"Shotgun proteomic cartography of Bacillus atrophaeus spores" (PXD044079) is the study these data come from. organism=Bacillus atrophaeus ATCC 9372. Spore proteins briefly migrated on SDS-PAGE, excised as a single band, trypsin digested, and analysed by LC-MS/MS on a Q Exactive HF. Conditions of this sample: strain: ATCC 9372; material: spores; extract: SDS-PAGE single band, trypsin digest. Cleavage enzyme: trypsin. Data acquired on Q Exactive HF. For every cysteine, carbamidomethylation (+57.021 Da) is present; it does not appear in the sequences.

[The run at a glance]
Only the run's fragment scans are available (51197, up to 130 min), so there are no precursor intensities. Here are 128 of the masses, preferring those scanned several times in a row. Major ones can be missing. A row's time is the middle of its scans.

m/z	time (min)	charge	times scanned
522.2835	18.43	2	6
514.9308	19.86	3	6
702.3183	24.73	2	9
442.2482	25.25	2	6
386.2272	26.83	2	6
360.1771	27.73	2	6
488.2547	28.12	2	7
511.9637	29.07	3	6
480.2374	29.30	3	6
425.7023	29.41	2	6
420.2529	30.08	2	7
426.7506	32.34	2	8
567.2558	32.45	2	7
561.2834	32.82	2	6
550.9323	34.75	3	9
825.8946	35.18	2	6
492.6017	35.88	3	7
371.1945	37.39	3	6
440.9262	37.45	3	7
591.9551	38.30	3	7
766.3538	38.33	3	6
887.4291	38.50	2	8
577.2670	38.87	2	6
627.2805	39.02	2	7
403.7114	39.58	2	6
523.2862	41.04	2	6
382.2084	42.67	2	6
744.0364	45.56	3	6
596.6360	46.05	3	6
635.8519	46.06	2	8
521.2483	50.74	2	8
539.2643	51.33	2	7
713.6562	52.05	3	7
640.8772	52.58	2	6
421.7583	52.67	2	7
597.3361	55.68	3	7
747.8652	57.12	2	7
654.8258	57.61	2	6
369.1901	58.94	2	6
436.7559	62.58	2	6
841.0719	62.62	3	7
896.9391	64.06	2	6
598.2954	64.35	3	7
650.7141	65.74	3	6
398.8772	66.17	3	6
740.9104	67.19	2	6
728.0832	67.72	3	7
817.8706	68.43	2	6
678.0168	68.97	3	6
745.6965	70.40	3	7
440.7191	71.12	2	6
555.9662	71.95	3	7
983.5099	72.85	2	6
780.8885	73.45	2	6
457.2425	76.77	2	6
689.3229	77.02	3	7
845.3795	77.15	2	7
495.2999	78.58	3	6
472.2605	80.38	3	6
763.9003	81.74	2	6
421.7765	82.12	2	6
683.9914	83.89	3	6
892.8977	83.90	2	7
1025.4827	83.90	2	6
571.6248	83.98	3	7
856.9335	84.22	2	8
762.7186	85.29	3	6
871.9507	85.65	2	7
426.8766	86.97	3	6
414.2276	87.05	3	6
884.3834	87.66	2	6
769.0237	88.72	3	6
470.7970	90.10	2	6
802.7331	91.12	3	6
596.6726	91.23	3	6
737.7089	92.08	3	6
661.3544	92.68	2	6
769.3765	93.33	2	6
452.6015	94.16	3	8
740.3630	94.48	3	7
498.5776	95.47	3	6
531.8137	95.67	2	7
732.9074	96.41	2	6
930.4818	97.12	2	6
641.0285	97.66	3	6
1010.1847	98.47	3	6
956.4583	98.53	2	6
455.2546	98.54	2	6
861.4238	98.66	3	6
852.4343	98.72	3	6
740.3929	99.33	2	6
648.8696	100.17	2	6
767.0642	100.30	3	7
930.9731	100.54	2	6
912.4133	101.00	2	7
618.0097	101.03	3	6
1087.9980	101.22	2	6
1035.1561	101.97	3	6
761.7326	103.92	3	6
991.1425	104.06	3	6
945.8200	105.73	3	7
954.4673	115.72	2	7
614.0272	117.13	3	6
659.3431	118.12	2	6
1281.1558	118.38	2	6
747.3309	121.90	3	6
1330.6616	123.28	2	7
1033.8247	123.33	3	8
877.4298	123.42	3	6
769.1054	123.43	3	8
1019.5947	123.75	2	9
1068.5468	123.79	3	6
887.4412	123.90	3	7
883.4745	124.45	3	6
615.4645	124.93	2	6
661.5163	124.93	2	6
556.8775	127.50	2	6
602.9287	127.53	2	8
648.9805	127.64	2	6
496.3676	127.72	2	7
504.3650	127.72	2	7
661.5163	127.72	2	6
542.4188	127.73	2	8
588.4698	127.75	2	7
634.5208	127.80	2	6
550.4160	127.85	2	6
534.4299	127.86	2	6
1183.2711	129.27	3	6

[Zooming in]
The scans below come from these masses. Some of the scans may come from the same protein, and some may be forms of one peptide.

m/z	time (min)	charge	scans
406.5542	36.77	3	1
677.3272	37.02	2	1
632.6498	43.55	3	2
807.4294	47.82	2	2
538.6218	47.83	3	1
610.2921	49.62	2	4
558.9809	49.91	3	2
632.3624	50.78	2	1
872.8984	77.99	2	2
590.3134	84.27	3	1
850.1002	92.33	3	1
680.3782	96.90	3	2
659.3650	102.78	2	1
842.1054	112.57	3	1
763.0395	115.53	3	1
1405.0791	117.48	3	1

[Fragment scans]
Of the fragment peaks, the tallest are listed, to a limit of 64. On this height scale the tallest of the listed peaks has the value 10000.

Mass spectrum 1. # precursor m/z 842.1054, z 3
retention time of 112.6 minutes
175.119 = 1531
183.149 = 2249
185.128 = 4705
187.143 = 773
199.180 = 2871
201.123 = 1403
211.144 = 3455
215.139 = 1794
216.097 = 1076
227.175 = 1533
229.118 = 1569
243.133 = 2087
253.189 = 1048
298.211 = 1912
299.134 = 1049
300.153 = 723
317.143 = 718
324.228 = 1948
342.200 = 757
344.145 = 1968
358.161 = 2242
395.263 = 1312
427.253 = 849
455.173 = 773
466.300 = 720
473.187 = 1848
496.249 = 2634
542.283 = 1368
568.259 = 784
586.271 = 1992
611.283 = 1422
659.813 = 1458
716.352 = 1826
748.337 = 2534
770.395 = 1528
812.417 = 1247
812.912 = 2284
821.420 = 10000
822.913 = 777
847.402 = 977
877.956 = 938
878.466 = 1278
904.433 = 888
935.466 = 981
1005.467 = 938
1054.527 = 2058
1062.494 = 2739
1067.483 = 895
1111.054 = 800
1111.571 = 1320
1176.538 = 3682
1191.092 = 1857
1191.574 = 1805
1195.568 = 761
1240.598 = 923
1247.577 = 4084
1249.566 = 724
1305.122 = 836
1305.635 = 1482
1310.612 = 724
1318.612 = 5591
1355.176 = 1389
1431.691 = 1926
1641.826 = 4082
Leading candidate: ALLEDLDIPIIAANGGTVHDTGYR (99%)
From: Hydrolase (BATR1942_15815, A0ABM5M208)
Assignments: [(175.119, "y1"), (496.249, "y4"), (611.283, "y5"), (748.337, "y6"), (847.402, "y7"), (1005.467, "y9"), (1062.494, "y10"), (1176.538, "y11"), (1247.577, "y12"), (1318.612, "y13"), (659.813, "y13(2+)"), (1431.691, "y14"), (716.352, "y14(2+)"), (1641.826, "y16"), (821.420, "y16(2+)"), (877.956, "y17(2+)"), (935.466, "y18(2+)"), (185.128, "b2"), (298.211, "b3"), (427.253, "b4"), (542.283, "b5"), (770.395, "b7"), (812.417, "y16-H2O(2+)"), (812.912, "y16-NH3(2+)"), (183.149, "int IP-CO"), (199.180, "int LL-CO"), (201.123, "int TV"), (211.144, "int IP"), (215.139, "int LE-CO"), (216.097, "int GGT"), (227.175, "int LL"), (229.118, "int DL"), (243.133, "int LE"), (324.228, "int IPI"), (342.200, "int LDI"), (344.145, "int DLD"), (358.161, "int LED"), (395.263, "int PIIA"), (466.300, "int PIIAA"), (473.187, "int EDLD")]

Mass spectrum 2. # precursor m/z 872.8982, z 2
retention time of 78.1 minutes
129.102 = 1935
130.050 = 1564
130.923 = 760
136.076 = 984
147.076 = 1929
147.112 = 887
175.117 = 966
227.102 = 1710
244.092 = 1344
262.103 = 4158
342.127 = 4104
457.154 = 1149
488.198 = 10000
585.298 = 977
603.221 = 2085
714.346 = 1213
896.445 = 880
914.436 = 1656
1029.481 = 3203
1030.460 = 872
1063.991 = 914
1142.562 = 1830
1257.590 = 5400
Leading candidate: KNNEVESLDIDPEDQ (99%)
From: Lipoprotein (BATR1942_00260, A0ABN3Z639)
Assignments: [(147.076, "y1"), (262.103, "y2"), (488.198, "y4"), (603.221, "y5"), (585.298, "b5"), (714.346, "b6"), (1029.481, "b9"), (1142.562, "b10"), (1257.590, "b11"), (130.050, "y1-NH3"), (244.092, "y2-H2O"), (896.445, "b8-H2O"), (227.102, "int PE"), (342.127, "int DPE"), (457.154, "int DPED")]

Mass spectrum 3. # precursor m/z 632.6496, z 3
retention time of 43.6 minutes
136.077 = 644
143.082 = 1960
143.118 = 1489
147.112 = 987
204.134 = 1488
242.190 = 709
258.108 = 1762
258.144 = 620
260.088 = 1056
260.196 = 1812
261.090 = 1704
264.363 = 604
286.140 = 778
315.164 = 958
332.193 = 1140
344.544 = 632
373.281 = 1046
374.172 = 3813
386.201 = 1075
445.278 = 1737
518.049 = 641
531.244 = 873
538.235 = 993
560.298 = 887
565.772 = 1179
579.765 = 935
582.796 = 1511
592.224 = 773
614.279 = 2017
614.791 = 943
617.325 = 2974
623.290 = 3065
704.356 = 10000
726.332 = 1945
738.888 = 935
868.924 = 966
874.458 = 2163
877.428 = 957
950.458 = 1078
Leading candidate: AADYKKDTEGISGDIQGK (99%)
From: Lipoprotein (BATR1942_00260, A0ABN3Z639)
Assignments: [(147.112, "y1"), (204.134, "y2"), (332.193, "y3"), (445.278, "y4"), (560.298, "y5"), (617.325, "y6"), (704.356, "y7"), (874.458, "y9"), (877.428, "y16(2+)"), (143.082, "b2"), (258.108, "b3"), (726.332, "b14(2+)"), (315.164, "y3-NH3"), (868.924, "y16-NH3(2+)"), (531.244, "b10-H2O(2+)"), (258.144, "int GIS"), (260.088, "int SGD"), (286.140, "int GDI"), (136.077, "imm. Y")]

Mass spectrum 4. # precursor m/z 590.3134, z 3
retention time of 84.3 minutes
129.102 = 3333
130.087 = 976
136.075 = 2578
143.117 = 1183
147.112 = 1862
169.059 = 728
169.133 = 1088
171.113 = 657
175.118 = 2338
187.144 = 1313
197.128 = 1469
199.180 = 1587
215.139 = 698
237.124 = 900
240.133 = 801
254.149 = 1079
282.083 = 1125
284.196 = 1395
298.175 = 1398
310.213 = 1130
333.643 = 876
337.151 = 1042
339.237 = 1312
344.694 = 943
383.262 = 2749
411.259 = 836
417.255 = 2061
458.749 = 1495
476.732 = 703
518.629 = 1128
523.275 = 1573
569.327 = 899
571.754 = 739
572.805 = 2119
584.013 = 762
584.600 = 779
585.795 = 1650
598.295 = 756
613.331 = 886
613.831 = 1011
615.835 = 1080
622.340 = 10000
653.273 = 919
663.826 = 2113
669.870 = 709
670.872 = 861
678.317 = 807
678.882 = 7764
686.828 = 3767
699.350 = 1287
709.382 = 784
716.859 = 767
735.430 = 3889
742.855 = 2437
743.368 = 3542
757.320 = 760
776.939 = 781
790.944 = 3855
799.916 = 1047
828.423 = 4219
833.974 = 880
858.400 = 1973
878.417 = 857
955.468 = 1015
Leading candidate: IGLISDERFQSFQTK (90%)
From: tRNA uridine 5-carboxymethylaminomethyl modification enzyme MnmG (mnmG, A0ABM5M390)
Assignments: [(147.112, "y1"), (585.795, "y9(2+)"), (686.828, "y11(2+)"), (743.368, "y12(2+)"), (799.916, "y13(2+)"), (828.423, "y14(2+)"), (171.113, "b2"), (284.196, "b3"), (129.102, "y1-H2O"), (130.087, "y1-NH3"), (678.317, "y11-NH3(2+)"), (143.117, "a2")]

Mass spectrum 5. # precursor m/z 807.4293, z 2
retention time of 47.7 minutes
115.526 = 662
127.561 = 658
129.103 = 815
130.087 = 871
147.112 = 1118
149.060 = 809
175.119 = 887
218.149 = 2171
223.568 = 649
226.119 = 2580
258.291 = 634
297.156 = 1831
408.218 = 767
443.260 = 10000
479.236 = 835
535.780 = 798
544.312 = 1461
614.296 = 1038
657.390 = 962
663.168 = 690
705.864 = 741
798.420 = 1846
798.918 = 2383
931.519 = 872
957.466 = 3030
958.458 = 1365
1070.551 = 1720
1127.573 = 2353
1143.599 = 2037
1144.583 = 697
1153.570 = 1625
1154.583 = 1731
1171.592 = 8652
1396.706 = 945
Leading candidate: RQEAETLELTPQAK (90%)
From: Lipoprotein (BATR1942_00260, A0ABN3Z639)
Assignments: [(147.112, "y1"), (218.149, "y2"), (443.260, "y4"), (544.312, "y5"), (657.390, "y6"), (614.296, "b5"), (957.466, "b8"), (479.236, "b8(2+)"), (1070.551, "b9"), (535.780, "b9(2+)"), (1171.592, "b10"), (1396.706, "b12"), (129.103, "y1-H2O"), (130.087, "y1-NH3"), (1153.570, "b10-H2O"), (1154.583, "b10-NH3"), (1143.599, "a10"), (798.420, "prec-H2O(2+)"), (798.918, "prec-NH3(2+)"), (226.119, "int PQ"), (297.156, "int PQA")]

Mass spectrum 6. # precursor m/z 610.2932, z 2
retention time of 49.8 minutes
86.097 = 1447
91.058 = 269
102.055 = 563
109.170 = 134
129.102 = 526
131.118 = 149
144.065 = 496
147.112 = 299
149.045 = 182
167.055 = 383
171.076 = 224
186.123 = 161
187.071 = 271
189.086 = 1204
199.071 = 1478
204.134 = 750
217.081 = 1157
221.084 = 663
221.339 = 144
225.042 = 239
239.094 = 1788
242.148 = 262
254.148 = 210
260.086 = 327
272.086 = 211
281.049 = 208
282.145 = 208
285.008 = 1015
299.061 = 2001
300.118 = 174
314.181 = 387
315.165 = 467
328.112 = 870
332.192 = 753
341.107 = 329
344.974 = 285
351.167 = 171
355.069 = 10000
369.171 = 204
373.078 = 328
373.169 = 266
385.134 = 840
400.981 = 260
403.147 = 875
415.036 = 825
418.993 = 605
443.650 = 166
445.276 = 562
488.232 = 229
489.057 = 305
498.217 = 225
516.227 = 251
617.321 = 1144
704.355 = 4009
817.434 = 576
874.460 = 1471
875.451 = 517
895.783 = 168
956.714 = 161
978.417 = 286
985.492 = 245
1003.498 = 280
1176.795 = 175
Against scan 3, this peptide measures about 676.36 Da lighter. Shared peaks include scan 3's y1, y2, y3, y4, y6, y7 and y9.
Leading candidate: DTEGISGDIQGK (99%)
From: Lipoprotein (BATR1942_00260, A0ABN3Z639)
Assignments: [(147.112, "y1"), (204.134, "y2"), (332.192, "y3"), (445.276, "y4"), (617.321, "y6"), (704.355, "y7"), (817.434, "y8"), (874.460, "y9"), (1003.498, "y10"), (217.081, "b2"), (403.147, "b4"), (516.227, "b5"), (129.102, "y1-H2O"), (186.123, "y2-H2O"), (314.181, "y3-H2O"), (315.165, "y3-NH3"), (985.492, "y10-H2O"), (199.071, "b2-H2O"), (328.112, "b3-H2O"), (385.134, "b4-H2O"), (498.217, "b5-H2O"), (189.086, "a2"), (488.232, "a5"), (187.071, "int EG"), (242.148, "int IQ"), (260.086, "int SGD"), (373.169, "int ISGD"), (86.097, "imm. L/I"), (102.055, "imm. E")]

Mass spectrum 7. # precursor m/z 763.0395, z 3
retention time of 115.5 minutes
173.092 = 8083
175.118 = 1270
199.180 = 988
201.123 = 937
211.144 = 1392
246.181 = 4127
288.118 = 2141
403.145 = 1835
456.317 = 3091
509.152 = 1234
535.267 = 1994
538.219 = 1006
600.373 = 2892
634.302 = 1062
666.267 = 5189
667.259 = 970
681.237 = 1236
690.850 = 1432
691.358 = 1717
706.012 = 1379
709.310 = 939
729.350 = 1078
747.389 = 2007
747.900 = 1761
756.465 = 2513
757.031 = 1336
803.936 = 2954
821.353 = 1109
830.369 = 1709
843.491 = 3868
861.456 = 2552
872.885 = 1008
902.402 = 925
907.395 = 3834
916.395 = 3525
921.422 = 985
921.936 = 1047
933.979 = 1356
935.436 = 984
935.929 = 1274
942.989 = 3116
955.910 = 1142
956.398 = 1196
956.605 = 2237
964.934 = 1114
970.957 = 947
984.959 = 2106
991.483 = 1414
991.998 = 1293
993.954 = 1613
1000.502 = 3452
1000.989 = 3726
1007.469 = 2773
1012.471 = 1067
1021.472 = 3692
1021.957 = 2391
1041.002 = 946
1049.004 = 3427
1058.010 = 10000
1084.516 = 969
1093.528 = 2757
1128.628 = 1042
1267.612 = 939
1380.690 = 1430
Leading candidate: unknown

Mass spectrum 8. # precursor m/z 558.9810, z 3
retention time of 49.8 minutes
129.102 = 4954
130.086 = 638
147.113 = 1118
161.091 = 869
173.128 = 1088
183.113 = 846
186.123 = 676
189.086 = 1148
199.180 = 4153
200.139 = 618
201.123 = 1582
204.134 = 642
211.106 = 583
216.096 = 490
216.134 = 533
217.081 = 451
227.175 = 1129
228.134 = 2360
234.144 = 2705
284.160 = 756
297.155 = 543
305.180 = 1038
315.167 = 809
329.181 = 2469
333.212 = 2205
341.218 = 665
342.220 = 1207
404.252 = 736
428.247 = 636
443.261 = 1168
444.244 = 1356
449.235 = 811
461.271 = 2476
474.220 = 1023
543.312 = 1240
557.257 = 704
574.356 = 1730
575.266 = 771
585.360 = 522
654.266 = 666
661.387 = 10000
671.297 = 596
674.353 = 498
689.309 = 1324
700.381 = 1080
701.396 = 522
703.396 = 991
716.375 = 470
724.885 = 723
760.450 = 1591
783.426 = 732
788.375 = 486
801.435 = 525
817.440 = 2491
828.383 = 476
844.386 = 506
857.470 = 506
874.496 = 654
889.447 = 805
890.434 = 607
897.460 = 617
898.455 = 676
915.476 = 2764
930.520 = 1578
Leading candidate: LIKETDTNVTVQVSK (99%)
From: Lipoprotein (BATR1942_00260, A0ABN3Z639)
Assignments: [(147.113, "y1"), (234.144, "y2"), (333.212, "y3"), (461.271, "y4"), (661.387, "y6"), (760.450, "y7"), (874.496, "y8"), (724.885, "y13(2+)"), (227.175, "b2"), (585.360, "b5"), (700.381, "b6"), (801.435, "b7"), (915.476, "b8"), (129.102, "y1-H2O"), (130.086, "y1-NH3"), (216.134, "y2-H2O"), (443.261, "y4-H2O"), (444.244, "y4-NH3"), (543.312, "y5-NH3"), (857.470, "y8-NH3"), (716.375, "y13-NH3(2+)"), (783.426, "b7-H2O"), (897.460, "b8-H2O"), (898.455, "b8-NH3"), (449.235, "b8-H2O(2+)"), (199.180, "a2"), (173.128, "int VT-CO"), (183.113, "int VT-H2O"), (200.139, "int VQ-CO"), (201.123, "int VT"), (216.096, "int TN"), (217.081, "int TD"), (228.134, "int VQ"), (297.155, "int TNV-H2O"), (315.167, "int TNV"), (329.181, "int TVQ"), (428.247, "int VTVQ"), (474.220, "int KETD")]
Probably mixed in: TSLNEAVVTGK (2+, m/z 559.81): b2 189.086, y2 204.134, y3 305.180, y4 404.252, y6 574.356, y7 703.396, y8 817.440, y9 930.520

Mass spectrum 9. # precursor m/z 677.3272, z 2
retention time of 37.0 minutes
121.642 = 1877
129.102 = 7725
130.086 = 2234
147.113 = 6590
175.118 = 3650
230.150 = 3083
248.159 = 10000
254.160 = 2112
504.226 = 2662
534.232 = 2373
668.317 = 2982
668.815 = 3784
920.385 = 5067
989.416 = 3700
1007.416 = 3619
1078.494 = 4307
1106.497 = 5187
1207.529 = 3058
Leading candidate: RPEMNYESVTK (99%)
From: tRNA uridine 5-carboxymethylaminomethyl modification enzyme MnmG (mnmG, A0ABM5M390)
Assignments: [(147.113, "y1"), (248.159, "y2"), (254.160, "b2"), (920.385, "b7"), (1007.416, "b8"), (1106.497, "b9"), (1207.529, "b10"), (129.102, "y1-H2O"), (130.086, "y1-NH3"), (230.150, "y2-H2O"), (989.416, "b8-H2O"), (1078.494, "a9"), (668.317, "prec-H2O(2+)"), (668.815, "prec-NH3(2+)")]

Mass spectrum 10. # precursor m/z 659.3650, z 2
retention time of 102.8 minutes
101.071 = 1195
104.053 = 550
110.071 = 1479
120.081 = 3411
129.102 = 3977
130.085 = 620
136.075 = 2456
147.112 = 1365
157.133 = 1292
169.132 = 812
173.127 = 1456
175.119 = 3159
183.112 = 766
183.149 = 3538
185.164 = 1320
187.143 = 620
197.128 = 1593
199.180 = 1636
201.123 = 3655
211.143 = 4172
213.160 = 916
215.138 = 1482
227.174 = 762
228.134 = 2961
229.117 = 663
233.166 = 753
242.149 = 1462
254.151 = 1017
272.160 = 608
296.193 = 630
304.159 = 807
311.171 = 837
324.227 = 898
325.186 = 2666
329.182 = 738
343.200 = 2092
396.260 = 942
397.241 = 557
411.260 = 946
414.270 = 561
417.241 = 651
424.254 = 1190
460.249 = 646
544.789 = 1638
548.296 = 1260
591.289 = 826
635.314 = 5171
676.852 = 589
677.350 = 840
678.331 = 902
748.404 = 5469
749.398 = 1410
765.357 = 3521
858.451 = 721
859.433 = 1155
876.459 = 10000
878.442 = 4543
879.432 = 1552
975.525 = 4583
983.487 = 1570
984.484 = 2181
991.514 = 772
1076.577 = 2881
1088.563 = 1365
Leading candidate: AGLTVQLSMLER (99%)
From: N-deacylase (BATR1942_10210, A0ABM5LYK5)
Assignments: [(175.119, "y1"), (304.159, "y2"), (417.241, "y3"), (548.296, "y4"), (635.314, "y5"), (748.404, "y6"), (876.459, "y7"), (975.525, "y8"), (1076.577, "y9"), (242.149, "b3"), (343.200, "b4"), (858.451, "y7-H2O"), (859.433, "y7-NH3"), (325.186, "b4-H2O"), (424.254, "b5-H2O"), (101.071, "a2"), (254.151, "int GLT-H2O"), (272.160, "int GLT"), (311.171, "int TVQ-H2O"), (329.182, "int TVQ"), (104.053, "imm. M")]

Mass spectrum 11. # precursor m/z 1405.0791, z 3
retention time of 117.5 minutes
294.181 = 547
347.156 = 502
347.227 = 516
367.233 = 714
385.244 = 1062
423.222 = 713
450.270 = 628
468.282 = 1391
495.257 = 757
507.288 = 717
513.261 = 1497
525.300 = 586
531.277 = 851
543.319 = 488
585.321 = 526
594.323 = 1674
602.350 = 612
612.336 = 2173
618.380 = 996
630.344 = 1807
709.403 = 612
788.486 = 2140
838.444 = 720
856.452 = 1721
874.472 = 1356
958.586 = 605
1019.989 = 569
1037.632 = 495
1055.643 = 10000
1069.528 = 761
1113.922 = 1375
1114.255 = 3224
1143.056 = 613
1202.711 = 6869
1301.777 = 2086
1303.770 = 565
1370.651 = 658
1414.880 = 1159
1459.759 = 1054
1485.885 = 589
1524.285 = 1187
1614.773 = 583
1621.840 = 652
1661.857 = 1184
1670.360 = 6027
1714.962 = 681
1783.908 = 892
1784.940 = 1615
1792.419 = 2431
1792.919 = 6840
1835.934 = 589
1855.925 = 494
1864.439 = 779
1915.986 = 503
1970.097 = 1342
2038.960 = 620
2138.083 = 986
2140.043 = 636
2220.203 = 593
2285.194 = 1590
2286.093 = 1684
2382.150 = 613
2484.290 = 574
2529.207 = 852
Leading candidate: no confident match

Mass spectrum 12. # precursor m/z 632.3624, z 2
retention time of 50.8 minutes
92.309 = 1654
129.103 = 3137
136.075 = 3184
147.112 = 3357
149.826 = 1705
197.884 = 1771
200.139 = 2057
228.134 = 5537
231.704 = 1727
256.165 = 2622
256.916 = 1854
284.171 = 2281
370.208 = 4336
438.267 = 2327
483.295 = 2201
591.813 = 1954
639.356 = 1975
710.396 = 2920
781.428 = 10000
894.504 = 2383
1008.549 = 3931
Leading candidate: AAINIAANIQHK (99%)
From: N-deacylase (BATR1942_10210, A0ABM5LYK5)
Assignments: [(147.112, "y1"), (284.171, "y2"), (639.356, "y5"), (710.396, "y6"), (781.428, "y7"), (894.504, "y8"), (1008.549, "y9"), (256.165, "b3"), (370.208, "b4"), (483.295, "b5"), (129.103, "y1-H2O"), (200.139, "int IN-CO"), (228.134, "int IN")]

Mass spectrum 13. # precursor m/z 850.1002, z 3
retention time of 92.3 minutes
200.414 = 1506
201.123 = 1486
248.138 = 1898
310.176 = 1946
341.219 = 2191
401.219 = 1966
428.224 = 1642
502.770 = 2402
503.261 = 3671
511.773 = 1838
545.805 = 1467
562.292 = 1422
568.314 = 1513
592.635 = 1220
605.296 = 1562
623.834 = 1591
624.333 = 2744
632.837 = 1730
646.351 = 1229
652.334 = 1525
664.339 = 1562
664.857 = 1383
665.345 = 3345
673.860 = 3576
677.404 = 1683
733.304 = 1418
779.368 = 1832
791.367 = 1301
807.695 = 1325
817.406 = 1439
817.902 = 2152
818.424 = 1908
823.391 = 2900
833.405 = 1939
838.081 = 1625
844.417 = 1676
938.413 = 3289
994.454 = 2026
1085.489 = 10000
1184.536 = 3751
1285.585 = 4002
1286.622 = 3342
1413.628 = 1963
Leading candidate: QFGIKPVHDIQTVFDGNENVYK (90%)
From: Hydrolase (BATR1942_15815, A0ABM5M208)
Assignments: [(310.176, "y2"), (652.334, "y5"), (823.391, "y7"), (938.413, "y8"), (1085.489, "y9"), (1184.536, "y10"), (1285.585, "y11"), (511.773, "b9(2+)"), (568.314, "b10(2+)"), (428.224, "b4-H2O"), (502.770, "b9-H2O(2+)"), (503.261, "b9-NH3(2+)"), (623.834, "b11-NH3(2+)"), (673.860, "b12-H2O(2+)"), (248.138, "a2"), (844.417, "prec-NH3(3+)"), (201.123, "int TV"), (562.292, "int PVHDI")]

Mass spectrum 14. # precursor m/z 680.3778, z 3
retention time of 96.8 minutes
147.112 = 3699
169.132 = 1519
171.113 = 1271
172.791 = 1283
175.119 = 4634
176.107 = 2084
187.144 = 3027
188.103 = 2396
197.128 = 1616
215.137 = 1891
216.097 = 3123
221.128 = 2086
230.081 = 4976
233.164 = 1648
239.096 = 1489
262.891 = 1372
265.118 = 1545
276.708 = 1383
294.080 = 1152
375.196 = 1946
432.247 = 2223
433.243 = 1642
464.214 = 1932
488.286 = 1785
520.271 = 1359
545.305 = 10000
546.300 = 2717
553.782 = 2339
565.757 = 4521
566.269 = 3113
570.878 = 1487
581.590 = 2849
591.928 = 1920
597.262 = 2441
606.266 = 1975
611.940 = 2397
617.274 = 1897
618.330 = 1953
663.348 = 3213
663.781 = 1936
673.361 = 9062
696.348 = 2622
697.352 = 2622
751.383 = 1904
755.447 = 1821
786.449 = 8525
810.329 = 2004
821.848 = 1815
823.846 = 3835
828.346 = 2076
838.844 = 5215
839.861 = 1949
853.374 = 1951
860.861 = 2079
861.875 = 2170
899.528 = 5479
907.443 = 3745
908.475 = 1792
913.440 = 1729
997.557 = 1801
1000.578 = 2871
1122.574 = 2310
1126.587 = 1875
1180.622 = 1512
Leading candidate: NTLEKEPNLTLLQGIAER (99%)
From: tRNA uridine 5-carboxymethylaminomethyl modification enzyme MnmG (mnmG, A0ABM5M390)
Assignments: [(175.119, "y1"), (375.196, "y3"), (188.103, "y3(2+)"), (488.286, "y4"), (545.305, "y5"), (673.361, "y6"), (786.449, "y7"), (899.528, "y8"), (1000.578, "y9"), (216.097, "b2"), (520.271, "b9(2+)"), (697.352, "b6-H2O"), (1122.574, "b10-H2O"), (618.330, "b11-H2O(2+)")]

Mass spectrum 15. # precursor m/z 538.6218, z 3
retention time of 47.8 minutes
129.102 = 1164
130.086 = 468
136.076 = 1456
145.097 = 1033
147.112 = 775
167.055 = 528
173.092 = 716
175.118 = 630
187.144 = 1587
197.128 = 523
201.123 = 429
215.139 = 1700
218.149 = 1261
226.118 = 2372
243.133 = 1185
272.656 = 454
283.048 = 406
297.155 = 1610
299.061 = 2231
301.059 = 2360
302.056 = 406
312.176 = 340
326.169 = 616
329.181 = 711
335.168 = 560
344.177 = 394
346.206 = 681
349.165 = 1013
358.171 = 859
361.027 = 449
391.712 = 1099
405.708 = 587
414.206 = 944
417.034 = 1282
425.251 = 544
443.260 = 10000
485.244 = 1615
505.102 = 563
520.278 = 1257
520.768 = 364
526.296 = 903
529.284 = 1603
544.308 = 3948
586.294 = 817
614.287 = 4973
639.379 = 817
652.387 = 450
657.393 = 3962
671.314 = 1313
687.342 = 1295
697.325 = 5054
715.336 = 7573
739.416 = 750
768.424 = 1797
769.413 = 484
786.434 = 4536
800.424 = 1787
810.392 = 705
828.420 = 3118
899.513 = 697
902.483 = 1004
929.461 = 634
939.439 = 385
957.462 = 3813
The same neutral mass as scan 5, in a different charge state and at about the same time. The peaks in common include scan 5's b5, b8, y1, y2, y4, y5 and y6.
Leading candidate: RQEAETLELTPQAK (99%)
From: Lipoprotein (BATR1942_00260, A0ABN3Z639)
Assignments: [(147.112, "y1"), (218.149, "y2"), (346.206, "y3"), (443.260, "y4"), (544.308, "y5"), (272.656, "y5(2+)"), (657.393, "y6"), (786.434, "y7"), (899.513, "y8"), (414.206, "b3"), (485.244, "b4"), (614.287, "b5"), (715.336, "b6"), (358.171, "b6(2+)"), (828.420, "b7"), (957.462, "b8"), (586.294, "b10(2+)"), (129.102, "y1-H2O"), (130.086, "y1-NH3"), (201.123, "y2-NH3"), (329.181, "y3-NH3"), (425.251, "y4-H2O"), (526.296, "y5-H2O"), (639.379, "y6-H2O"), (768.424, "y7-H2O"), (769.413, "y7-NH3"), (697.325, "b6-H2O"), (349.165, "b6-H2O(2+)"), (405.708, "b7-H2O(2+)"), (939.439, "b8-H2O"), (687.342, "a6"), (800.424, "a7"), (929.461, "a8"), (187.144, "int TL-CO"), (197.128, "int TL-H2O"), (215.139, "int TL"), (226.118, "int PQ"), (243.133, "int LE"), (297.155, "int PQA"), (326.169, "int ETL-H2O"), (344.177, "int ETL")]

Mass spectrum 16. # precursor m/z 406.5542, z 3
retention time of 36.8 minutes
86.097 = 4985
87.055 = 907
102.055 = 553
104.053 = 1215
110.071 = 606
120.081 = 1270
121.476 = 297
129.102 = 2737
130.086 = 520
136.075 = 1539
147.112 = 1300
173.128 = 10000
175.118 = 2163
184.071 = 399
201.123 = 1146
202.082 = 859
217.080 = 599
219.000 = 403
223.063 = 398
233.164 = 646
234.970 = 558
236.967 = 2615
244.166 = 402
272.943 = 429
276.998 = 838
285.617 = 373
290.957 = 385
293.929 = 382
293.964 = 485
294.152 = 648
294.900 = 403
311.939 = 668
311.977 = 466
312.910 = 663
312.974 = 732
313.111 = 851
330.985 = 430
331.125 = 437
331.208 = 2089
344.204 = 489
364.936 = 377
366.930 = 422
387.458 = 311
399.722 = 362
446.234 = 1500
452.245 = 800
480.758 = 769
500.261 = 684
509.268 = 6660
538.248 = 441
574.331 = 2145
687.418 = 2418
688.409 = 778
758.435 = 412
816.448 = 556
Leading candidate: SLGGSELKDGVR (99%)
From: tRNA uridine 5-carboxymethylaminomethyl modification enzyme MnmG (mnmG, A0ABM5M390)
Assignments: [(175.118, "y1"), (331.208, "y3"), (446.234, "y4"), (574.331, "y5"), (687.418, "y6"), (344.204, "y6(2+)"), (816.448, "y7"), (452.245, "y8(2+)"), (480.758, "y9(2+)"), (509.268, "y10(2+)"), (201.123, "b2"), (399.722, "y7-H2O(2+)"), (500.261, "y10-H2O(2+)"), (173.128, "a2"), (184.071, "int GGS-H2O"), (202.082, "int GGS"), (217.080, "int SE"), (331.125, "int GGSE"), (86.097, "imm. L/I"), (102.055, "imm. E")]

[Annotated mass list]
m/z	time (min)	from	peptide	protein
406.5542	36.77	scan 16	SLGGSELKDGVR	mnmG
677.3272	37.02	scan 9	RPEMNYESVTK	mnmG
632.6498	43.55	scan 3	AADYKKDTEGISGDIQGK	Lipoprotein (A0ABN3Z639)
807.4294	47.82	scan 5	RQEAETLELTPQAK	Lipoprotein (A0ABN3Z639)
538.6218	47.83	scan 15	RQEAETLELTPQAK	Lipoprotein (A0ABN3Z639)
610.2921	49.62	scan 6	DTEGISGDIQGK	Lipoprotein (A0ABN3Z639)
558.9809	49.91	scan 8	LIKETDTNVTVQVSK	Lipoprotein (A0ABN3Z639)
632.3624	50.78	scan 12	AAINIAANIQHK	N-deacylase (A0ABM5LYK5)
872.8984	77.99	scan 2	KNNEVESLDIDPEDQ	Lipoprotein (A0ABN3Z639)
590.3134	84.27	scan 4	IGLISDERFQSFQTK	mnmG
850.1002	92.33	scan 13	QFGIKPVHDIQTVFDGNENVYK	Hydrolase (A0ABM5M208)
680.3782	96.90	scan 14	NTLEKEPNLTLLQGIAER	mnmG
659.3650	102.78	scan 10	AGLTVQLSMLER	N-deacylase (A0ABM5LYK5)
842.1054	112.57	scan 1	ALLEDLDIPIIAANGGTVHDTGYR	Hydrolase (A0ABM5M208)
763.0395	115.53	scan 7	unassigned	-
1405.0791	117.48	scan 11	unassigned	-

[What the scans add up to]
- Scans 1 and 13: 2 peptides of Hydrolase (BATR1942_15815, A0ABM5M208). These scans cover residues 50-73 and 146-167 of its 285 residues.
- Scans 2, 3, 5, 6, 8 and 15: 5 peptides of Lipoprotein (BATR1942_00260, A0ABN3Z639). These scans cover residues 118-131, 152-166, 174-191 and 199-213 of its 213 residues.
- Scans 4, 9, 14 and 16: 4 peptides of tRNA uridine 5-carboxymethylaminomethyl modification enzyme MnmG (mnmG, A0ABM5M390). These scans cover residues 111-128, 455-469, 497-508 and 515-525 of its 628 residues.
- Scans 10 and 12: 2 peptides of N-deacylase (BATR1942_10210, A0ABM5LYK5). These scans cover residues 139-150 and 320-331 of its 538 residues.